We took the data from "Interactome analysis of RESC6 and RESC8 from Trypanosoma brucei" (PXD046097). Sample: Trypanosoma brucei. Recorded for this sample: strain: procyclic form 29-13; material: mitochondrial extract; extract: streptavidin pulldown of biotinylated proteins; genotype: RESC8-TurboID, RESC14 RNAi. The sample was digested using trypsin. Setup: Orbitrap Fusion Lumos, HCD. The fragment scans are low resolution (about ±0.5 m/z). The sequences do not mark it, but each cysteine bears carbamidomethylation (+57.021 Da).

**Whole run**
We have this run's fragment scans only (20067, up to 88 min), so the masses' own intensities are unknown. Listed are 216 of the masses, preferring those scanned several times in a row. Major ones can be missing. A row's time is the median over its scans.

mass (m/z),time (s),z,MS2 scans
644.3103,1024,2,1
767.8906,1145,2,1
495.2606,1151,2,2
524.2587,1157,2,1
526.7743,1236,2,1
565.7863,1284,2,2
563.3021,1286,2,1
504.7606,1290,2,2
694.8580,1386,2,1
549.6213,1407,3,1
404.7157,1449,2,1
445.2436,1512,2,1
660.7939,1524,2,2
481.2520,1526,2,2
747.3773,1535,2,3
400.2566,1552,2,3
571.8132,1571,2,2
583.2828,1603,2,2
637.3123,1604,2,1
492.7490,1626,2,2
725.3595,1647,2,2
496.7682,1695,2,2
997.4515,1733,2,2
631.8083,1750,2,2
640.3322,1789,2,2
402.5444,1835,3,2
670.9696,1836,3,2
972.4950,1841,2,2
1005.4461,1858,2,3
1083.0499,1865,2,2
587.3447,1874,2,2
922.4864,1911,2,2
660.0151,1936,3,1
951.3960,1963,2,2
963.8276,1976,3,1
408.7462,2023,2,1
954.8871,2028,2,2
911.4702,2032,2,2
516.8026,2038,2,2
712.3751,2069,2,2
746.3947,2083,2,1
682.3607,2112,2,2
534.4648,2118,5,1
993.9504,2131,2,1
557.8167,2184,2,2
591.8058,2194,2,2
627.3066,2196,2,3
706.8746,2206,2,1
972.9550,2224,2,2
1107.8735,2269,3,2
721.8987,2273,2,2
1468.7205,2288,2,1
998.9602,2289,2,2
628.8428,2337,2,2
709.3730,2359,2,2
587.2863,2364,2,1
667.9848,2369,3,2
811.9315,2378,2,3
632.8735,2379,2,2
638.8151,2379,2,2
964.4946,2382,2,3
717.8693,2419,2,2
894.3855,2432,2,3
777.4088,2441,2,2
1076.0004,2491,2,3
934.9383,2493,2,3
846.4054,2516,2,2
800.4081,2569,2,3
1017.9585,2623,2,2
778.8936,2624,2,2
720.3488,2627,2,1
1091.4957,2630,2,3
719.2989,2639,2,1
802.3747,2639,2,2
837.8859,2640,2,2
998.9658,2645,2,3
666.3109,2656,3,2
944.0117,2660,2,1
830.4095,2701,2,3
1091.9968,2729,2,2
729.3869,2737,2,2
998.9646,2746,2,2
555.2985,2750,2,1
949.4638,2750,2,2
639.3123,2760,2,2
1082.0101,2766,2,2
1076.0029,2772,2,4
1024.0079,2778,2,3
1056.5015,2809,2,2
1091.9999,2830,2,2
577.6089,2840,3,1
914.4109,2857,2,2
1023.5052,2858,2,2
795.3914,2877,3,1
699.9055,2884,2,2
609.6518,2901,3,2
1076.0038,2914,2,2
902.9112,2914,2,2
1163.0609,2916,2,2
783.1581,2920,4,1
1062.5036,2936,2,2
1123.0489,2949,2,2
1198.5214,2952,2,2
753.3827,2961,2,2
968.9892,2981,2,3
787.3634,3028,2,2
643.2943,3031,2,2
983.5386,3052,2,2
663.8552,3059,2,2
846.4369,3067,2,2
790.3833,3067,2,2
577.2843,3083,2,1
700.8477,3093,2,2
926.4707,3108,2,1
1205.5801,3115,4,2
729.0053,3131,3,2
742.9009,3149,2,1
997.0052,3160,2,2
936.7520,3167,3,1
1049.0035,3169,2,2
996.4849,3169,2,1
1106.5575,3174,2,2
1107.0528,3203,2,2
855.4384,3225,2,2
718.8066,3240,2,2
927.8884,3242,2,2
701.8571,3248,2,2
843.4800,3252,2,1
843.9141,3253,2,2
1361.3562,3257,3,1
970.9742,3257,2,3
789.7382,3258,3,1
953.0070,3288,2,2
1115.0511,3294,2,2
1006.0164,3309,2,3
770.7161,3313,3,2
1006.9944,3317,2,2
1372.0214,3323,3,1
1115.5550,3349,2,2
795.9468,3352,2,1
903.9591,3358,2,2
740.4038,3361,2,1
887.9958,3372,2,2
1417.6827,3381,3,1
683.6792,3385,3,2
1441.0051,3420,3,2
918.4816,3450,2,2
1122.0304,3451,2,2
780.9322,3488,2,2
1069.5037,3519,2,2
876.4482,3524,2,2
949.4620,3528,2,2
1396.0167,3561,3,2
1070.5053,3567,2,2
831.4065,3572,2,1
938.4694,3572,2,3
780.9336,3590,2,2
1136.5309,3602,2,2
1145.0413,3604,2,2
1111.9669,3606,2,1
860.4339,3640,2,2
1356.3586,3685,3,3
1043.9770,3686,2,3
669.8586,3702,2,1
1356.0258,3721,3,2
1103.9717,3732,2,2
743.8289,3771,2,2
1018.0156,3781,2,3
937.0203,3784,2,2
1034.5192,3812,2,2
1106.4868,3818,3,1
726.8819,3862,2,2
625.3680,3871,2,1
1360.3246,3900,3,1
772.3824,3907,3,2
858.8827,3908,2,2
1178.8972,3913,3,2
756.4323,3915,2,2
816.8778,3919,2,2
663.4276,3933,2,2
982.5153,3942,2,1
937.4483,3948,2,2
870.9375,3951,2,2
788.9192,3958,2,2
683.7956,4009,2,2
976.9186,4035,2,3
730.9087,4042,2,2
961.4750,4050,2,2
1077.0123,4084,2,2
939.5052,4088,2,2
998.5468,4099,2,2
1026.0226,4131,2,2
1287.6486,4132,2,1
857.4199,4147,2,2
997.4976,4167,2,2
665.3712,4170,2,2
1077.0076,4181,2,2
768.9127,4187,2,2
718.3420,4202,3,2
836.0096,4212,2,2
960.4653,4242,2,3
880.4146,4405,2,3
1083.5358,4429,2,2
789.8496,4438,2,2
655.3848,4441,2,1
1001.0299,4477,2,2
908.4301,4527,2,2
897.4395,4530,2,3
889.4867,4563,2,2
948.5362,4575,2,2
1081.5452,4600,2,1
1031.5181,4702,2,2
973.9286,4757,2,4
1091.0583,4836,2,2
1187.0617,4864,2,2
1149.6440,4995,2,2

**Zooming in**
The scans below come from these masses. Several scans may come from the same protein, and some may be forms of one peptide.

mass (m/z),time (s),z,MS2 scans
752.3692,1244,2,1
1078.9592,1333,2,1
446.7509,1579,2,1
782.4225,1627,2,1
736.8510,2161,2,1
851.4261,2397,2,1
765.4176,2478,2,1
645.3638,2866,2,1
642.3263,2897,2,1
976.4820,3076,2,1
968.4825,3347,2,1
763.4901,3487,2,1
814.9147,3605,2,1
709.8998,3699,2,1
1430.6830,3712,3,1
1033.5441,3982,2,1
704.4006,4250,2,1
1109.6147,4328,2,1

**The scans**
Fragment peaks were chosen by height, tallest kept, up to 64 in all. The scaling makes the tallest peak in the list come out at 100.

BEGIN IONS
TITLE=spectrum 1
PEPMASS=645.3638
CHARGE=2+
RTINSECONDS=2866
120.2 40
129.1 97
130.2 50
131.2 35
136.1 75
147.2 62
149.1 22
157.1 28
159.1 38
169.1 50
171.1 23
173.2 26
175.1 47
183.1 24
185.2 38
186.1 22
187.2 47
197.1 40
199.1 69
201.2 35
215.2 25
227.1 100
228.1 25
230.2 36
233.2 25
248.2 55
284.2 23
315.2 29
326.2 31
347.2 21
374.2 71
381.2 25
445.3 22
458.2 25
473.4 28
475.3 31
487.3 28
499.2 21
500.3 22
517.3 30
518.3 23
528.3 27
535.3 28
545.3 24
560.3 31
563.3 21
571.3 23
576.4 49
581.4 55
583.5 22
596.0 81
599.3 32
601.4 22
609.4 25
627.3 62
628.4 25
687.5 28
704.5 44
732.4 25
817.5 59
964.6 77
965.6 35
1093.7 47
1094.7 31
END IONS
Best candidate: VPEFLQTGAVTK
Confidence in the match: 0.99
Source protein: Leucine-rich repeat-containing protein 51 (Tb08.29O9.270, Q580G7)
Explained peaks: 120.2 = imm. F | 129.1 = y1-18 | 147.2 = y1 | 169.1 = a2 | 197.1 = b2 | 248.2 = y2 | 326.2 = b3 | 347.2 = y3 | 445.3 = a4 | 458.2 = y5-17 | 473.4 = b4 | 475.3 = y5 | 576.4 = y6 | 596.0 = y11^2+ | 687.5 = y7-17 | 704.5 = y7 | 817.5 = y8 | 964.6 = y9 | 965.6 = y9 M+1 | 1093.7 = y10 | 1094.7 = y10 M+1

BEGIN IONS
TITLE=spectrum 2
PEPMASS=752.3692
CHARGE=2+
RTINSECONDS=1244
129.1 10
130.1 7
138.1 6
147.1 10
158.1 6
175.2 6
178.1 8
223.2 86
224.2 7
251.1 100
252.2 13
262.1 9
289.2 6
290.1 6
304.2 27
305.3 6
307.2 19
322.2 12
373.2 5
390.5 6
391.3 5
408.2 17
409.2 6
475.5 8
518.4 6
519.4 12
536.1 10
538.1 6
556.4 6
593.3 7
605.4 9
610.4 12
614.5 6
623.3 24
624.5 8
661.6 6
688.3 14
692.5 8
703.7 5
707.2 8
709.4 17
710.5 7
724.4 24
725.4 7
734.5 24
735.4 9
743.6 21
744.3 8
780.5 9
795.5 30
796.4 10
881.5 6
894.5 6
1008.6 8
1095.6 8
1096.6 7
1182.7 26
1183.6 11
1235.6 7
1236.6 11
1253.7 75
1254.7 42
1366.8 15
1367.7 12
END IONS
Best candidate: HLASSNVATSQTCK
Confidence in the match: 0.99
Source protein: EF-hand domain-containing protein (Tb03.1J15.750, Q57XV3)
Explained peaks: 129.1 = y1-18 | 147.1 = y1 | 223.2 = a2 | 251.1 = b2 | 289.2 = y2-18 | 304.2 = b3-18 | 307.2 = y2 | 322.2 = b3 | 408.2 = y3 | 518.4 = y4-18 | 593.3 = b6-17 | 605.4 = y5-18 | 610.4 = b6 | 623.3 = y5 | 624.5 = y5 M+1 | 692.5 = b7-17 | 709.4 = b7 | 710.5 = b7 M+1 | 724.4 = y6 | 725.4 = y6 M+1 | 743.6 = precursor-18^2+ | 780.5 = b8 | 795.5 = y7 | 796.4 = y7 M+1 | 881.5 = b9 | 894.5 = y8 | 1008.6 = y9 | 1095.6 = y10 | 1096.6 = b11 | 1182.7 = y11 | 1183.6 = y11 M+1 | 1235.6 = y12-18 | 1236.6 = y12-17 | 1253.7 = y12 | 1254.7 = y12 M+1 | 1366.8 = y13 | 1367.7 = y13 M+1

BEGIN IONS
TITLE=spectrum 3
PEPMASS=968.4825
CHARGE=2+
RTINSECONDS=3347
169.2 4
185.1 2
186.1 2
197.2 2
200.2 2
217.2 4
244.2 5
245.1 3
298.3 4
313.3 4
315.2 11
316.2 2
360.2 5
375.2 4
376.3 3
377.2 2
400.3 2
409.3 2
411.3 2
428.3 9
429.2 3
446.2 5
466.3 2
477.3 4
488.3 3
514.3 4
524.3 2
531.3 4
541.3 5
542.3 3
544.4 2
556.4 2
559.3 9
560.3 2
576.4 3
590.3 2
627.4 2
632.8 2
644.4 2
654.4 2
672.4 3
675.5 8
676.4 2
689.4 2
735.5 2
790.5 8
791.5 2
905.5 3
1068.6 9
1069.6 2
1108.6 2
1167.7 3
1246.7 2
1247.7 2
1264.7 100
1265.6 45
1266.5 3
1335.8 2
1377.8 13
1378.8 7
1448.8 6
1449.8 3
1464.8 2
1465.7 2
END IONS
Best candidate: LMDQALPVYDDVVTGSGR
Confidence in the match: 0.99
Source protein: Cytochrome-c oxidase (Tb10.70.2320, Q38BB3)
Explained peaks: 217.2 = a2 | 360.2 = b3 | 376.3 = y4 | 477.3 = y5 | 488.3 = b4 | 531.3 = a5 | 541.3 = b5-18 | 559.3 = b5 | 560.3 = b5 M+1 | 576.4 = y6 | 654.4 = b6-18 | 672.4 = b6 | 675.5 = y7 | 676.4 = y7 M+1 | 689.4 = y13^2+ | 790.5 = y8 | 791.5 = y8 M+1 | 905.5 = y9 | 1068.6 = y10 | 1069.6 = y10 M+1 | 1167.7 = y11 | 1246.7 = y12-18 | 1264.7 = y12 | 1265.6 = y12 M+1 | 1377.8 = y13 | 1378.8 = y13 M+1 | 1448.8 = y14 | 1449.8 = y14 M+1

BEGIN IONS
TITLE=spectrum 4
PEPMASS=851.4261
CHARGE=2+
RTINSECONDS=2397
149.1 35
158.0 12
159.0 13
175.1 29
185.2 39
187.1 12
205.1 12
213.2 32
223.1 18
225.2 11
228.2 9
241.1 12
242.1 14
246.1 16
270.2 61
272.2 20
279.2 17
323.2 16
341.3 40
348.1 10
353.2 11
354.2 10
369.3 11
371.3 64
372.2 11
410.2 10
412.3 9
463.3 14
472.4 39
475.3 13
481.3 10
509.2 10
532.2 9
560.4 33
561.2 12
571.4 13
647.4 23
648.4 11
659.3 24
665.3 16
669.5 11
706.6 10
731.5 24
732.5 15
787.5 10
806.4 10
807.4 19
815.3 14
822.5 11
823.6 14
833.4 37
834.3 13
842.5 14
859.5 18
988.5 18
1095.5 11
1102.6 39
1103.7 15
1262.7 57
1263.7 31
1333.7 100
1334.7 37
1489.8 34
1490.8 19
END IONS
Best candidate: VLGVACNEQCVTPVR
Confidence in the match: 0.99
Source protein: EF-hand domain-containing protein (Tb11.01.1210, Q383Y5)
Explained peaks: 175.1 = y1 | 185.2 = a2 | 213.2 = b2 | 242.1 = a3 | 270.2 = b3 | 353.2 = y3-18 | 369.3 = b4 | 371.3 = y3 | 372.2 = y3 M+1 | 412.3 = a5 | 472.4 = y4 | 571.4 = y5 | 731.5 = y6 | 732.5 = y6 M+1 | 842.5 = precursor-18^2+ | 859.5 = y7 | 988.5 = y8 | 1102.6 = y9 | 1103.7 = y9 M+1 | 1262.7 = y10 | 1263.7 = y10 M+1 | 1333.7 = y11 | 1334.7 = y11 M+1 | 1489.8 = y13 | 1490.8 = y13 M+1

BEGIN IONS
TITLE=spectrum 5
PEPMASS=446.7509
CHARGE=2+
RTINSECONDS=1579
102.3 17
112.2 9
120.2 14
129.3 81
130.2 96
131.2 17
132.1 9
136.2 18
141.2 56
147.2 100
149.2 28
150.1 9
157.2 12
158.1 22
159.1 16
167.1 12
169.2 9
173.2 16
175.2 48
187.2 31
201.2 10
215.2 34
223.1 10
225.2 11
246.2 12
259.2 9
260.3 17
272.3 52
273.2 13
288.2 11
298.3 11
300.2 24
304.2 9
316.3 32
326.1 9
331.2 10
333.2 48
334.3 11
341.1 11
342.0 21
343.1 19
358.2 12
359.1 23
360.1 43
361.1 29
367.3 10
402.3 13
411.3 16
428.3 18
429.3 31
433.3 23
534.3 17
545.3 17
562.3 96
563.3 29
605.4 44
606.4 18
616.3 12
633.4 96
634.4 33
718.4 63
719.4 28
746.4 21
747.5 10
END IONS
Best candidate: EAFERLK
Confidence in the match: 0.55
Competing matches: RFEEALK [0.20]
Source protein: F-box domain-containing protein (Tb04.2H8.870, Q583X7), if the peptide is right
Explained peaks, taking the likeliest candidate: 120.2 = imm. F | 129.3 = y1-18 | 147.2 = y1 | 173.2 = a2 | 201.2 = b2 | 260.3 = y2 | 545.3 = y4 | 616.3 = b5-17 | 633.4 = b5 | 634.4 = b5 M+1 | 746.4 = b6 or y6-17

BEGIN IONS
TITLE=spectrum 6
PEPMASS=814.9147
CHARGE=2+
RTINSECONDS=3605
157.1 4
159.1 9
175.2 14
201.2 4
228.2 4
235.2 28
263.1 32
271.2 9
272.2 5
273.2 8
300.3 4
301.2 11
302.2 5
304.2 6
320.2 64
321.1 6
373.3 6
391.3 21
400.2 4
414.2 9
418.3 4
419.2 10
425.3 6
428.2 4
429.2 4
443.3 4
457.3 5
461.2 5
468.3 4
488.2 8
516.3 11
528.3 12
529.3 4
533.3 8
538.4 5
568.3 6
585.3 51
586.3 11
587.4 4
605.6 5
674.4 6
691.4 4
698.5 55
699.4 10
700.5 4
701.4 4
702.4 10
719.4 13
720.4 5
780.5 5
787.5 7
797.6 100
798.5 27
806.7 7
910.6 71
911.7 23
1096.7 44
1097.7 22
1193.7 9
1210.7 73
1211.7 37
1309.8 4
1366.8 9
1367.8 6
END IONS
Best candidate: DFGVNWIVLGHSER
Confidence in the match: 0.99
Source protein: Triosephosphate isomerase, glycosomal (P04789)
Explained peaks: 157.1 = y1-18 | 159.1 = imm. W | 175.2 = y1 | 235.2 = a2 | 263.1 = b2 | 304.2 = y2 | 320.2 = b3 | 373.3 = y3-18 | 391.3 = y3 | 419.2 = b4 | 516.3 = b5-17 | 528.3 = y4 | 529.3 = y4 M+1 | 533.3 = b5 | 568.3 = y5-17 | 585.3 = y5 | 586.3 = y5 M+1 | 691.4 = a6 | 698.5 = y6 | 699.4 = y6 M+1 | 702.4 = b6-17 | 719.4 = b6 | 720.4 = b6 M+1 | 780.5 = y7-17 | 797.6 = y7 | 798.5 = y7 M+1 | 910.6 = y8 | 911.7 = y8 M+1 | 1096.7 = y9 | 1097.7 = y9 M+1 | 1193.7 = y10-17 | 1210.7 = y10 | 1211.7 = y10 M+1 | 1309.8 = y11 | 1366.8 = y12 | 1367.8 = y12 M+1

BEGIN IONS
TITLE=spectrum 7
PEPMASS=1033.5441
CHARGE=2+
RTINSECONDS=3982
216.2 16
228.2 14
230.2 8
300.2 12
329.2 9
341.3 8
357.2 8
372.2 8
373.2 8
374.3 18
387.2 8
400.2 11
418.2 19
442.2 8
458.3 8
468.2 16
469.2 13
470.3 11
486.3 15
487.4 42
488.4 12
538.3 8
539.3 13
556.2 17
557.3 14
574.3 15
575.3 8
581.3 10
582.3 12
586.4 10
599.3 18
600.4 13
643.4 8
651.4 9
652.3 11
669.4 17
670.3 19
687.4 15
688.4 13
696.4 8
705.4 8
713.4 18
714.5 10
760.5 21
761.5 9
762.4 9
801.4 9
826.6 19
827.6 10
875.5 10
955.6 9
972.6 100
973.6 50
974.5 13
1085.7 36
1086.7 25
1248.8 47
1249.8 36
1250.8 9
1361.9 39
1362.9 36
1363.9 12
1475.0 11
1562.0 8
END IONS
Best candidate: SDNTSSIIYLPDSSVLNIK
Confidence in the match: 0.99
Source protein: EF-hand domain-containing protein (Tb11.01.1210, Q383Y5)
Explained peaks: 300.2 = b3-17 | 357.2 = y3-17 | 374.3 = y3 | 400.2 = b4-18 | 418.2 = b4 | 487.4 = y4 | 488.4 = y4 M+1 | 574.3 = b6-18 | 586.4 = y5 | 687.4 = b7-18 | 705.4 = b7 | 760.5 = y7 | 761.5 = y7 M+1 | 801.4 = b8-17 | 875.5 = y8 | 955.6 = y9-17 | 972.6 = y9 | 973.6 = y9 M+1 | 1085.7 = y10 | 1086.7 = y10 M+1 | 1248.8 = y11 | 1249.8 = y11 M+1 | 1361.9 = y12 | 1362.9 = y12 M+1 | 1475.0 = y13 | 1562.0 = y14

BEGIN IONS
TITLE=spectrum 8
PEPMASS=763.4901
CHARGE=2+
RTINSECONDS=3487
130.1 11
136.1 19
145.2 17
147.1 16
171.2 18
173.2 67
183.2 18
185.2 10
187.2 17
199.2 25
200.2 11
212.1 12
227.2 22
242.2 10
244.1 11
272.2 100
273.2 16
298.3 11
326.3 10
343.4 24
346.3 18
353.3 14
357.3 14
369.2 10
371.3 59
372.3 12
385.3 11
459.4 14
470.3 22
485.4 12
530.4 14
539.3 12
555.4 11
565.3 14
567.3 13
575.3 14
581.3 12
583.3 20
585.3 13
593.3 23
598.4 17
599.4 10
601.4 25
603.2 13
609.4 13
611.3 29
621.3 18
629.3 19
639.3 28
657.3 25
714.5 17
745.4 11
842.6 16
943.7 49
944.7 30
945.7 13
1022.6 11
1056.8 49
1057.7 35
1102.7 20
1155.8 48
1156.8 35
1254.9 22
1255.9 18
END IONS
Best candidate: TAVVVLTQIAAIAKK
Confidence in the match: 0.99
Source protein: Triosephosphate isomerase, glycosomal (P04789)
Explained peaks: 130.1 = y1-17 | 145.2 = a2 | 147.1 = y1 | 173.2 = b2 | 244.1 = a3 | 272.2 = b3 | 343.4 = a4 | 346.3 = y3 | 353.3 = b4-18 | 371.3 = b4 | 372.3 = b4 M+1 | 459.4 = y4 | 470.3 = b5 | 530.4 = y5 | 555.4 = a6 | 565.3 = b6-18 | 601.4 = y6 | 714.5 = y7 | 842.6 = y8 | 943.7 = y9 | 944.7 = y9 M+1 | 1056.8 = y10 | 1057.7 = y10 M+1 | 1155.8 = y11 | 1156.8 = y11 M+1 | 1254.9 = y12 | 1255.9 = y12 M+1

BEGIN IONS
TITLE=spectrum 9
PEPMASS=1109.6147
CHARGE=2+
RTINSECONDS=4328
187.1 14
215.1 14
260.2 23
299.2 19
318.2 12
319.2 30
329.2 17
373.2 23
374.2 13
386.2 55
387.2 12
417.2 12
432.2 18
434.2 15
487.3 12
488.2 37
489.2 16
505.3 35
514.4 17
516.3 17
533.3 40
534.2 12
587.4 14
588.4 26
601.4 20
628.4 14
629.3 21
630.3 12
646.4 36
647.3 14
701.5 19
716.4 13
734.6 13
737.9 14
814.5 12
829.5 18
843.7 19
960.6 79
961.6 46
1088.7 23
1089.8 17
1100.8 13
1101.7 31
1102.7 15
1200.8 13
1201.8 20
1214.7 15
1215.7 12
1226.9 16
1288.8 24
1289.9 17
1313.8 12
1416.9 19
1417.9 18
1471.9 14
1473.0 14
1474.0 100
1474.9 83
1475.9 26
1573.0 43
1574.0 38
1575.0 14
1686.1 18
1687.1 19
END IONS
Best candidate: DVNGFLVGGASLKPEFVDIIK
Confidence in the match: 0.99
Source protein: Triosephosphate isomerase, glycosomal (P04789)
Explained peaks: 187.1 = a2 | 215.1 = b2 | 260.2 = y2 | 329.2 = b3 | 373.2 = y3 | 386.2 = b4 | 387.2 = b4 M+1 | 488.2 = y4 | 489.2 = y4 M+1 | 505.3 = a5 | 516.3 = b5-17 | 533.3 = b5 | 534.2 = b5 M+1 | 587.4 = y5 | 601.4 = y10^2+ | 628.4 = b6-18 | 629.3 = b6-17 | 646.4 = b6 | 647.3 = b6 M+1 | 716.4 = y6-18 | 734.6 = y6 | 843.7 = y16^2+ | 960.6 = y8 | 961.6 = y8 M+1 | 1088.7 = y9 | 1089.8 = y9 M+1 | 1100.8 = precursor-18^2+ | 1201.8 = y10 | 1288.8 = y11 | 1289.9 = y11 M+1 | 1416.9 = y13 | 1417.9 = y13 M+1 | 1474.0 = y14 | 1474.9 = y14 M+1 | 1573.0 = y15 | 1574.0 = y15 M+1 | 1686.1 = y16 | 1687.1 = y16 M+1

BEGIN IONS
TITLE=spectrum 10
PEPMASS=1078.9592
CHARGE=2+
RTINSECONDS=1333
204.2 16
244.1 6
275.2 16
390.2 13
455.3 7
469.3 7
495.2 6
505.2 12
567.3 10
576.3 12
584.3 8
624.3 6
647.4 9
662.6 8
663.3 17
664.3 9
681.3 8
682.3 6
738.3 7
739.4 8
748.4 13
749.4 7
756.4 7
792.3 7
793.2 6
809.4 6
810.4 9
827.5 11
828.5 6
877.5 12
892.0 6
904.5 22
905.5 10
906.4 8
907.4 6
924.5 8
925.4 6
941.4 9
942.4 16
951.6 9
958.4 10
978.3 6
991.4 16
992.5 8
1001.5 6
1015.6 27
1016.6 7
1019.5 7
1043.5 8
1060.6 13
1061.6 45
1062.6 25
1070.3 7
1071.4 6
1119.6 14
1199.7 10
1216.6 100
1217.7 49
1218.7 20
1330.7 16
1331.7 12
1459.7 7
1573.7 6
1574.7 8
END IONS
Best candidate: ADGPENNENPGANETAADDGAK
Confidence in the match: 0.99
Source protein: Uncharacterized protein (Tb11.02.3770, Q385H2)
Explained peaks: 244.1 = b3 | 275.2 = y3 | 390.2 = y4 | 505.2 = y5 | 567.3 = b6-17 | 576.3 = y6 | 584.3 = b6 | 647.4 = y7 | 681.3 = b7-17 | 748.4 = y8 | 749.4 = y8 M+1 | 809.4 = b8-18 | 810.4 = b8-17 | 827.5 = b8 | 828.5 = b8 M+1 | 877.5 = y9 | 924.5 = b9-17 | 925.4 = b9-17 M+1 | 941.4 = b9 | 991.4 = y10 | 992.5 = y10 M+1 | 1043.5 = y21^2+ | 1119.6 = y12 | 1216.6 = y13 | 1217.7 = y13 M+1 | 1330.7 = y14 | 1331.7 = y14 M+1 | 1459.7 = y15 | 1573.7 = y16

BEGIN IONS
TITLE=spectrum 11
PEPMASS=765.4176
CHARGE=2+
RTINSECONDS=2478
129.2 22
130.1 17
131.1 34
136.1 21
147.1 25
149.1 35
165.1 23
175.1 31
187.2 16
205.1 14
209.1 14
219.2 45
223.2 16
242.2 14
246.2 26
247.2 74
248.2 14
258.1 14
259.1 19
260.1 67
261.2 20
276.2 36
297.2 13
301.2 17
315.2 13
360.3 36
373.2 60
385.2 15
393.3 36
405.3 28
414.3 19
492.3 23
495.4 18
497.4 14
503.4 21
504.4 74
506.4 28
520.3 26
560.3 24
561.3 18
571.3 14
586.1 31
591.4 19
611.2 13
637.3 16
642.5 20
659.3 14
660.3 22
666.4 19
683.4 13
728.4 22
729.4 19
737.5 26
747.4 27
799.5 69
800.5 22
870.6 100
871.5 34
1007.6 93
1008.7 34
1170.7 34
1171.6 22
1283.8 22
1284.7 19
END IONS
Best candidate: FVLYHAATNQPLR
Confidence in the match: 0.99
Source protein: EF-hand domain-containing protein (Tb11.01.1210, Q383Y5)
Explained peaks: 136.1 = imm. Y | 175.1 = y1 | 219.2 = a2 | 247.2 = b2 | 360.3 = b3 | 385.2 = y3 | 495.4 = y4-18 or a4 | 504.4 = y9^2+ | 586.1 = y10^2+ | 642.5 = b5-18 or y11^2+ | 660.3 = b5 | 728.4 = y6 | 799.5 = y7 | 800.5 = y7 M+1 | 870.6 = y8 | 871.5 = y8 M+1 | 1007.6 = y9 | 1008.7 = y9 M+1 | 1170.7 = y10 | 1171.6 = y10 M+1 | 1283.8 = y11 | 1284.7 = y11 M+1

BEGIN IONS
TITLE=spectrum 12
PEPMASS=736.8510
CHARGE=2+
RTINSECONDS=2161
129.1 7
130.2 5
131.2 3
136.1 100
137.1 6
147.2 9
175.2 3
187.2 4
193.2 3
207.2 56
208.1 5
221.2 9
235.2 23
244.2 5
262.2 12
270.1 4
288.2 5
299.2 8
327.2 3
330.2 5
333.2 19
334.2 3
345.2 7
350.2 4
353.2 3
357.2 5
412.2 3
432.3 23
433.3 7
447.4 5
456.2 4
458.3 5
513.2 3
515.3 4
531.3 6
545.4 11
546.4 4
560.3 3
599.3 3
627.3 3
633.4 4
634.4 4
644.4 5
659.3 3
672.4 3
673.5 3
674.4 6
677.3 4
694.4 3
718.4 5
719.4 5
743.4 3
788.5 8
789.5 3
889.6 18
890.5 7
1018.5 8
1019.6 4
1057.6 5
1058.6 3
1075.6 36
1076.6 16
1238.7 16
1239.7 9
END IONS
Best candidate: AYYGETNEIVADK
Confidence in the match: 0.99
Source protein: Triosephosphate isomerase, glycosomal (P04789)
Explained peaks: 129.1 = y1-18 | 136.1 = imm. Y | 147.2 = y1 | 207.2 = a2 | 235.2 = b2 | 244.2 = y2-18 | 262.2 = y2 | 333.2 = y3 | 432.3 = y4 | 433.3 = y4 M+1 | 545.4 = y5 | 546.4 = y5 M+1 | 674.4 = y6 | 788.5 = y7 | 789.5 = y7 M+1 | 889.6 = y8 | 890.5 = y8 M+1 | 1018.5 = y9 | 1019.6 = y9 M+1 | 1057.6 = y10-18 | 1075.6 = y10 | 1076.6 = y10 M+1 | 1238.7 = y11 | 1239.7 = y11 M+1

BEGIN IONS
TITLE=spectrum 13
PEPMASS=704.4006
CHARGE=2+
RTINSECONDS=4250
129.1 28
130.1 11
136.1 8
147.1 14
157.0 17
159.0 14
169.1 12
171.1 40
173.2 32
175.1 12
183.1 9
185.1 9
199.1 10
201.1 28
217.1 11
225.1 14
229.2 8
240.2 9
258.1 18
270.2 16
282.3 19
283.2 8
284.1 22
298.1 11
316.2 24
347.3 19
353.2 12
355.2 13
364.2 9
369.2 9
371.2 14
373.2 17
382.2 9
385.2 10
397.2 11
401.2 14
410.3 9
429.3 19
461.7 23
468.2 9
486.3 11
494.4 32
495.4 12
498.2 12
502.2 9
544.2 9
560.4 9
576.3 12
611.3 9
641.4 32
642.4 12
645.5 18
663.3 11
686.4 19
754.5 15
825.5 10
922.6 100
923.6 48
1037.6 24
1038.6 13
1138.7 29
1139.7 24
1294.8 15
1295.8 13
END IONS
Best candidate: IGVTDPALFFSIK
Confidence in the match: 0.99
Source protein: MORN repeat-containing protein (Tb10.70.0600, Q38AY3)
Explained peaks: 129.1 = y1-18 | 147.1 = y1 | 171.1 = b2 | 270.2 = b3 | 347.3 = y3 | 353.2 = b4-18 | 371.2 = b4 | 486.3 = b5 | 494.4 = y4 | 495.4 = y4 M+1 | 641.4 = y5 | 642.4 = y5 M+1 | 754.5 = y6 | 825.5 = y7 | 922.6 = y8 | 923.6 = y8 M+1 | 1037.6 = y9 | 1038.6 = y9 M+1 | 1138.7 = y10 | 1139.7 = y10 M+1 | 1294.8 = y12 | 1295.8 = y12 M+1

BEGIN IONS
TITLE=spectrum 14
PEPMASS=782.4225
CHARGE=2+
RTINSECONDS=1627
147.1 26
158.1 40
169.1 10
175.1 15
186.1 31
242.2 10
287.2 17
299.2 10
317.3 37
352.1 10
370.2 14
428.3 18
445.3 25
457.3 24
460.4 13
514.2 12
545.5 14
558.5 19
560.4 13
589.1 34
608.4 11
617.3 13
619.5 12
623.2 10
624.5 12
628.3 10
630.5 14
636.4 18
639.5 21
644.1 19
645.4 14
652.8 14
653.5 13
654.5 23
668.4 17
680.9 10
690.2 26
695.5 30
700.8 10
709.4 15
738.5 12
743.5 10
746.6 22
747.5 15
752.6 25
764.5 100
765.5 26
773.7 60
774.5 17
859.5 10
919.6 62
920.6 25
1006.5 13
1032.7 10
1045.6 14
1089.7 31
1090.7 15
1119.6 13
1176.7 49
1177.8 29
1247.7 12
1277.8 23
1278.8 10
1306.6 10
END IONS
Best candidate: ANTTSGIHSHIQGLK
Confidence in the match: 0.99
Source protein: Transmembrane protein (Tb08.10J17.30, Q581D5)
Explained peaks: 147.1 = y1 | 158.1 = a2 | 169.1 = b2-17 | 186.1 = b2 | 242.2 = y2-18 | 287.2 = b3 | 299.2 = y3-18 | 317.3 = y3 | 370.2 = b4-18 | 428.3 = y4-17 | 445.3 = y4 | 457.3 = b5-18 | 460.4 = y8^2+ | 514.2 = b6-18 | 545.5 = y10^2+ | 558.5 = y5 | 560.4 = b11^2+ | 589.1 = y11^2+ | 624.5 = b12^2+ | 628.3 = b7-17 | 639.5 = y12^2+ | 645.4 = b7 | 690.2 = y13^2+ | 695.5 = y6 | 709.4 = b14^2+ | 764.5 = b8-18 | 765.5 = b8-18 M+1 | 773.7 = precursor-18^2+ | 919.6 = y8 | 920.6 = y8 M+1 | 1006.5 = b10 | 1032.7 = y9 | 1089.7 = y10 | 1090.7 = y10 M+1 | 1119.6 = b11 | 1176.7 = y11 | 1177.8 = y11 M+1 | 1247.7 = b12 | 1277.8 = y12 | 1278.8 = y12 M+1

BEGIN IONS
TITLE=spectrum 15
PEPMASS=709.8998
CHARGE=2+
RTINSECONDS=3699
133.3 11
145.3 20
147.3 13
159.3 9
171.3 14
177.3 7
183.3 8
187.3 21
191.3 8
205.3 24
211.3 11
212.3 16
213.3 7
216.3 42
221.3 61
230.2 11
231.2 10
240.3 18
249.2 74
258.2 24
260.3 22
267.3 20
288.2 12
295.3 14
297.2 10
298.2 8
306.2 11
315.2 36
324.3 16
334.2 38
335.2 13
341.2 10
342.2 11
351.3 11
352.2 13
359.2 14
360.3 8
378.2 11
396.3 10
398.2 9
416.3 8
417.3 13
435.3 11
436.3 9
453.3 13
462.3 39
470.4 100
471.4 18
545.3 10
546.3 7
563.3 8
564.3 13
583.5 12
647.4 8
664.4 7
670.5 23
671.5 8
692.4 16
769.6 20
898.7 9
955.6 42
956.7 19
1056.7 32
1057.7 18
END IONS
Best candidate: SGAFTGEVSLPILK
Confidence in the match: 0.99
Source protein: Triosephosphate isomerase, glycosomal (P04789)
Explained peaks: 145.3 = b2 | 147.3 = y1 | 216.3 = b3 | 260.3 = y2 | 470.4 = y4 | 471.4 = y4 M+1 | 583.5 = y5 | 670.5 = y6 | 671.5 = y6 M+1 | 769.6 = y7 | 898.7 = y8 | 955.6 = y9 | 956.7 = y9 M+1 | 1056.7 = y10 | 1057.7 = y10 M+1

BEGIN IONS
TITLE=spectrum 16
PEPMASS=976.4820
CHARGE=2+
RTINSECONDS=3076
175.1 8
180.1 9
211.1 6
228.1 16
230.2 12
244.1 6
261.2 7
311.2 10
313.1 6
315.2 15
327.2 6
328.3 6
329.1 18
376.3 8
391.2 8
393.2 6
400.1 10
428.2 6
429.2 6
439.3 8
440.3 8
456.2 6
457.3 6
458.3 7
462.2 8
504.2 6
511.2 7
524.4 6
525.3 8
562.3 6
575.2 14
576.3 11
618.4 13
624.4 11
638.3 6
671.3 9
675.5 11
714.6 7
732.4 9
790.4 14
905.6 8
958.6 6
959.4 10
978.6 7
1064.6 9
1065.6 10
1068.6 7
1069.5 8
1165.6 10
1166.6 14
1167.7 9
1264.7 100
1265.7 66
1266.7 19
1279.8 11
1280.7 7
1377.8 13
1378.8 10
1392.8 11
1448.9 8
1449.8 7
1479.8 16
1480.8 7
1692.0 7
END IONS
Against scan 3, the neutral mass is about 16.00 Da heavier. Shared peaks include that scan's y7, y8, y9, y10, y12, y13 and y14. Shifted by that mass: that scan's b4 to 504.2, b5 to 575.2.
Best candidate: LM[Oxidation]DQALPVYDDVVTGSGR
Confidence in the match: 0.99
Source protein: Cytochrome-c oxidase (Tb10.70.2320, Q38BB3)
Explained peaks: 175.1 = y1 | 261.2 = b2 | 376.3 = y4 or b3 | 504.2 = b4 | 575.2 = b5 | 671.3 = b6-17 | 675.5 = y7 | 790.4 = y8 | 905.6 = y9 | 1068.6 = y10 | 1264.7 = y12 | 1265.7 = y12 M+1 | 1377.8 = y13 | 1378.8 = y13 M+1 | 1448.9 = y14 | 1449.8 = y14 M+1 | 1692.0 = y16

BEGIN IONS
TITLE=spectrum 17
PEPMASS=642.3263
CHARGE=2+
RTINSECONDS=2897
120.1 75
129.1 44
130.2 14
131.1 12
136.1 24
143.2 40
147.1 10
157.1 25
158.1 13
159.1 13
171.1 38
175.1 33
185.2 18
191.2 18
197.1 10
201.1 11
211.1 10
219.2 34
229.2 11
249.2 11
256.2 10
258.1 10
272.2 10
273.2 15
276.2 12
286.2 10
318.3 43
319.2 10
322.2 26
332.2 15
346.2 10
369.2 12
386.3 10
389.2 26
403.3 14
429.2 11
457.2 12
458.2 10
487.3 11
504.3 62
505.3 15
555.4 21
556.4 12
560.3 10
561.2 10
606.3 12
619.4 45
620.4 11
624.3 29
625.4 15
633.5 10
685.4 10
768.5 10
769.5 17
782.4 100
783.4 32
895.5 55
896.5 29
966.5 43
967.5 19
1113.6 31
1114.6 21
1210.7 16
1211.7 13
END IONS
Best candidate: AVFALYDTNNR
Confidence in the match: 0.99
Source protein: EF-hand domain-containing protein (Tb03.1J15.750, Q57XV3)
Explained peaks: 120.1 = imm. F | 136.1 = imm. Y | 143.2 = a2 | 157.1 = y1-18 | 171.1 = b2 | 175.1 = y1 | 272.2 = y2-17 | 318.3 = b3 | 386.3 = y3-17 | 389.2 = b4 | 403.3 = y3 | 487.3 = y4-17 | 504.3 = y4 | 505.3 = y4 M+1 | 619.4 = y5 | 620.4 = y5 M+1 | 633.5 = precursor-18^2+ | 782.4 = y6 | 783.4 = y6 M+1 | 895.5 = y7 | 896.5 = y7 M+1 | 966.5 = y8 | 967.5 = y8 M+1 | 1113.6 = y9 | 1114.6 = y9 M+1

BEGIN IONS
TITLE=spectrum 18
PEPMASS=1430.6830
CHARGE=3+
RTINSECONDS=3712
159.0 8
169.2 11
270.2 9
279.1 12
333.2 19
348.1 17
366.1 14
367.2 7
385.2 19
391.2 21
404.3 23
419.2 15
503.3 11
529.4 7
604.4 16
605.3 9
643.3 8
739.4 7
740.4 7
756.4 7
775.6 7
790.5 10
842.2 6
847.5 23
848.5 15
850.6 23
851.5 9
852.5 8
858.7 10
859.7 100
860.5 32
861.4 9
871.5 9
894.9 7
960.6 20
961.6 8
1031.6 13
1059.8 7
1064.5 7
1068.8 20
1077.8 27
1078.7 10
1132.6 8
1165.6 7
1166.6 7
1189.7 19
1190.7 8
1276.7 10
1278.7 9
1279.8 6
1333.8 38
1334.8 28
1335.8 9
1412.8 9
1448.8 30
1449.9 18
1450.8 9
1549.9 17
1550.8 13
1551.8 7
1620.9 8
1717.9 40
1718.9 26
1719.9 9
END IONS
Best candidate: no confident match

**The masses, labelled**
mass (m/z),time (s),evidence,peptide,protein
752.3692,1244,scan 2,HLASSNVATSQTCK,Tb03.1J15.750
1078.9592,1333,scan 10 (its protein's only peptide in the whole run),ADGPENNENPGANETAADDGAK,Uncharacterized protein (Q385H2) (rests on one peptide)
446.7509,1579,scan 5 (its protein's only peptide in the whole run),EAFERLK (uncertain),"Tb04.2H8.870, if the peptide is right (rests on one peptide)"
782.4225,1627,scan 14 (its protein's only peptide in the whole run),ANTTSGIHSHIQGLK,Tb08.10J17.30 (rests on one peptide)
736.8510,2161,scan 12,AYYGETNEIVADK,"Triosephosphate isomerase, glycosomal (P04789)"
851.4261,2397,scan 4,VLGVACNEQCVTPVR,EF-hand domain-containing protein (Q383Y5)
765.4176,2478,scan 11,FVLYHAATNQPLR,EF-hand domain-containing protein (Q383Y5)
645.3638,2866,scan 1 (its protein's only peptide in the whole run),VPEFLQTGAVTK,Tb08.29O9.270 (rests on one peptide)
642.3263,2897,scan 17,AVFALYDTNNR,Tb03.1J15.750
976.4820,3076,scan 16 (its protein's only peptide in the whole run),LM[Oxidation]DQALPVYDDVVTGSGR,Cytochrome-c oxidase (Q38BB3) (rests on one peptide)
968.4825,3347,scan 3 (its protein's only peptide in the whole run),LMDQALPVYDDVVTGSGR,Cytochrome-c oxidase (Q38BB3) (rests on one peptide)
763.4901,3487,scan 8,TAVVVLTQIAAIAKK,"Triosephosphate isomerase, glycosomal (P04789)"
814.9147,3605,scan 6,DFGVNWIVLGHSER,"Triosephosphate isomerase, glycosomal (P04789)"
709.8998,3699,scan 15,SGAFTGEVSLPILK,"Triosephosphate isomerase, glycosomal (P04789)"
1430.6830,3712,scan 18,not assigned,-
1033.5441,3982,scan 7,SDNTSSIIYLPDSSVLNIK,EF-hand domain-containing protein (Q383Y5)
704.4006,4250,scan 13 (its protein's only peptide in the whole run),IGVTDPALFFSIK,MORN repeat-containing protein (Q38AY3) (rests on one peptide)
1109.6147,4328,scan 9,DVNGFLVGGASLKPEFVDIIK,"Triosephosphate isomerase, glycosomal (P04789)"

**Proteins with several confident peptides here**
- Scans 2 and 17: 2 peptides of EF-hand domain-containing protein (Tb03.1J15.750, Q57XV3). These scans cover residues 293-306 and 641-651 of its 773 residues.
- Scans 4, 7 and 11: 3 peptides of EF-hand domain-containing protein (Tb11.01.1210, Q383Y5). These scans cover residues 211-223, 327-341 and 510-528 of its 552 residues.
- Scans 6, 8, 9, 12 and 15: 5 peptides of Triosephosphate isomerase, glycosomal (P04789). These scans cover residues 71-98, 100-112, 139-153 and 227-247 of its 250 residues.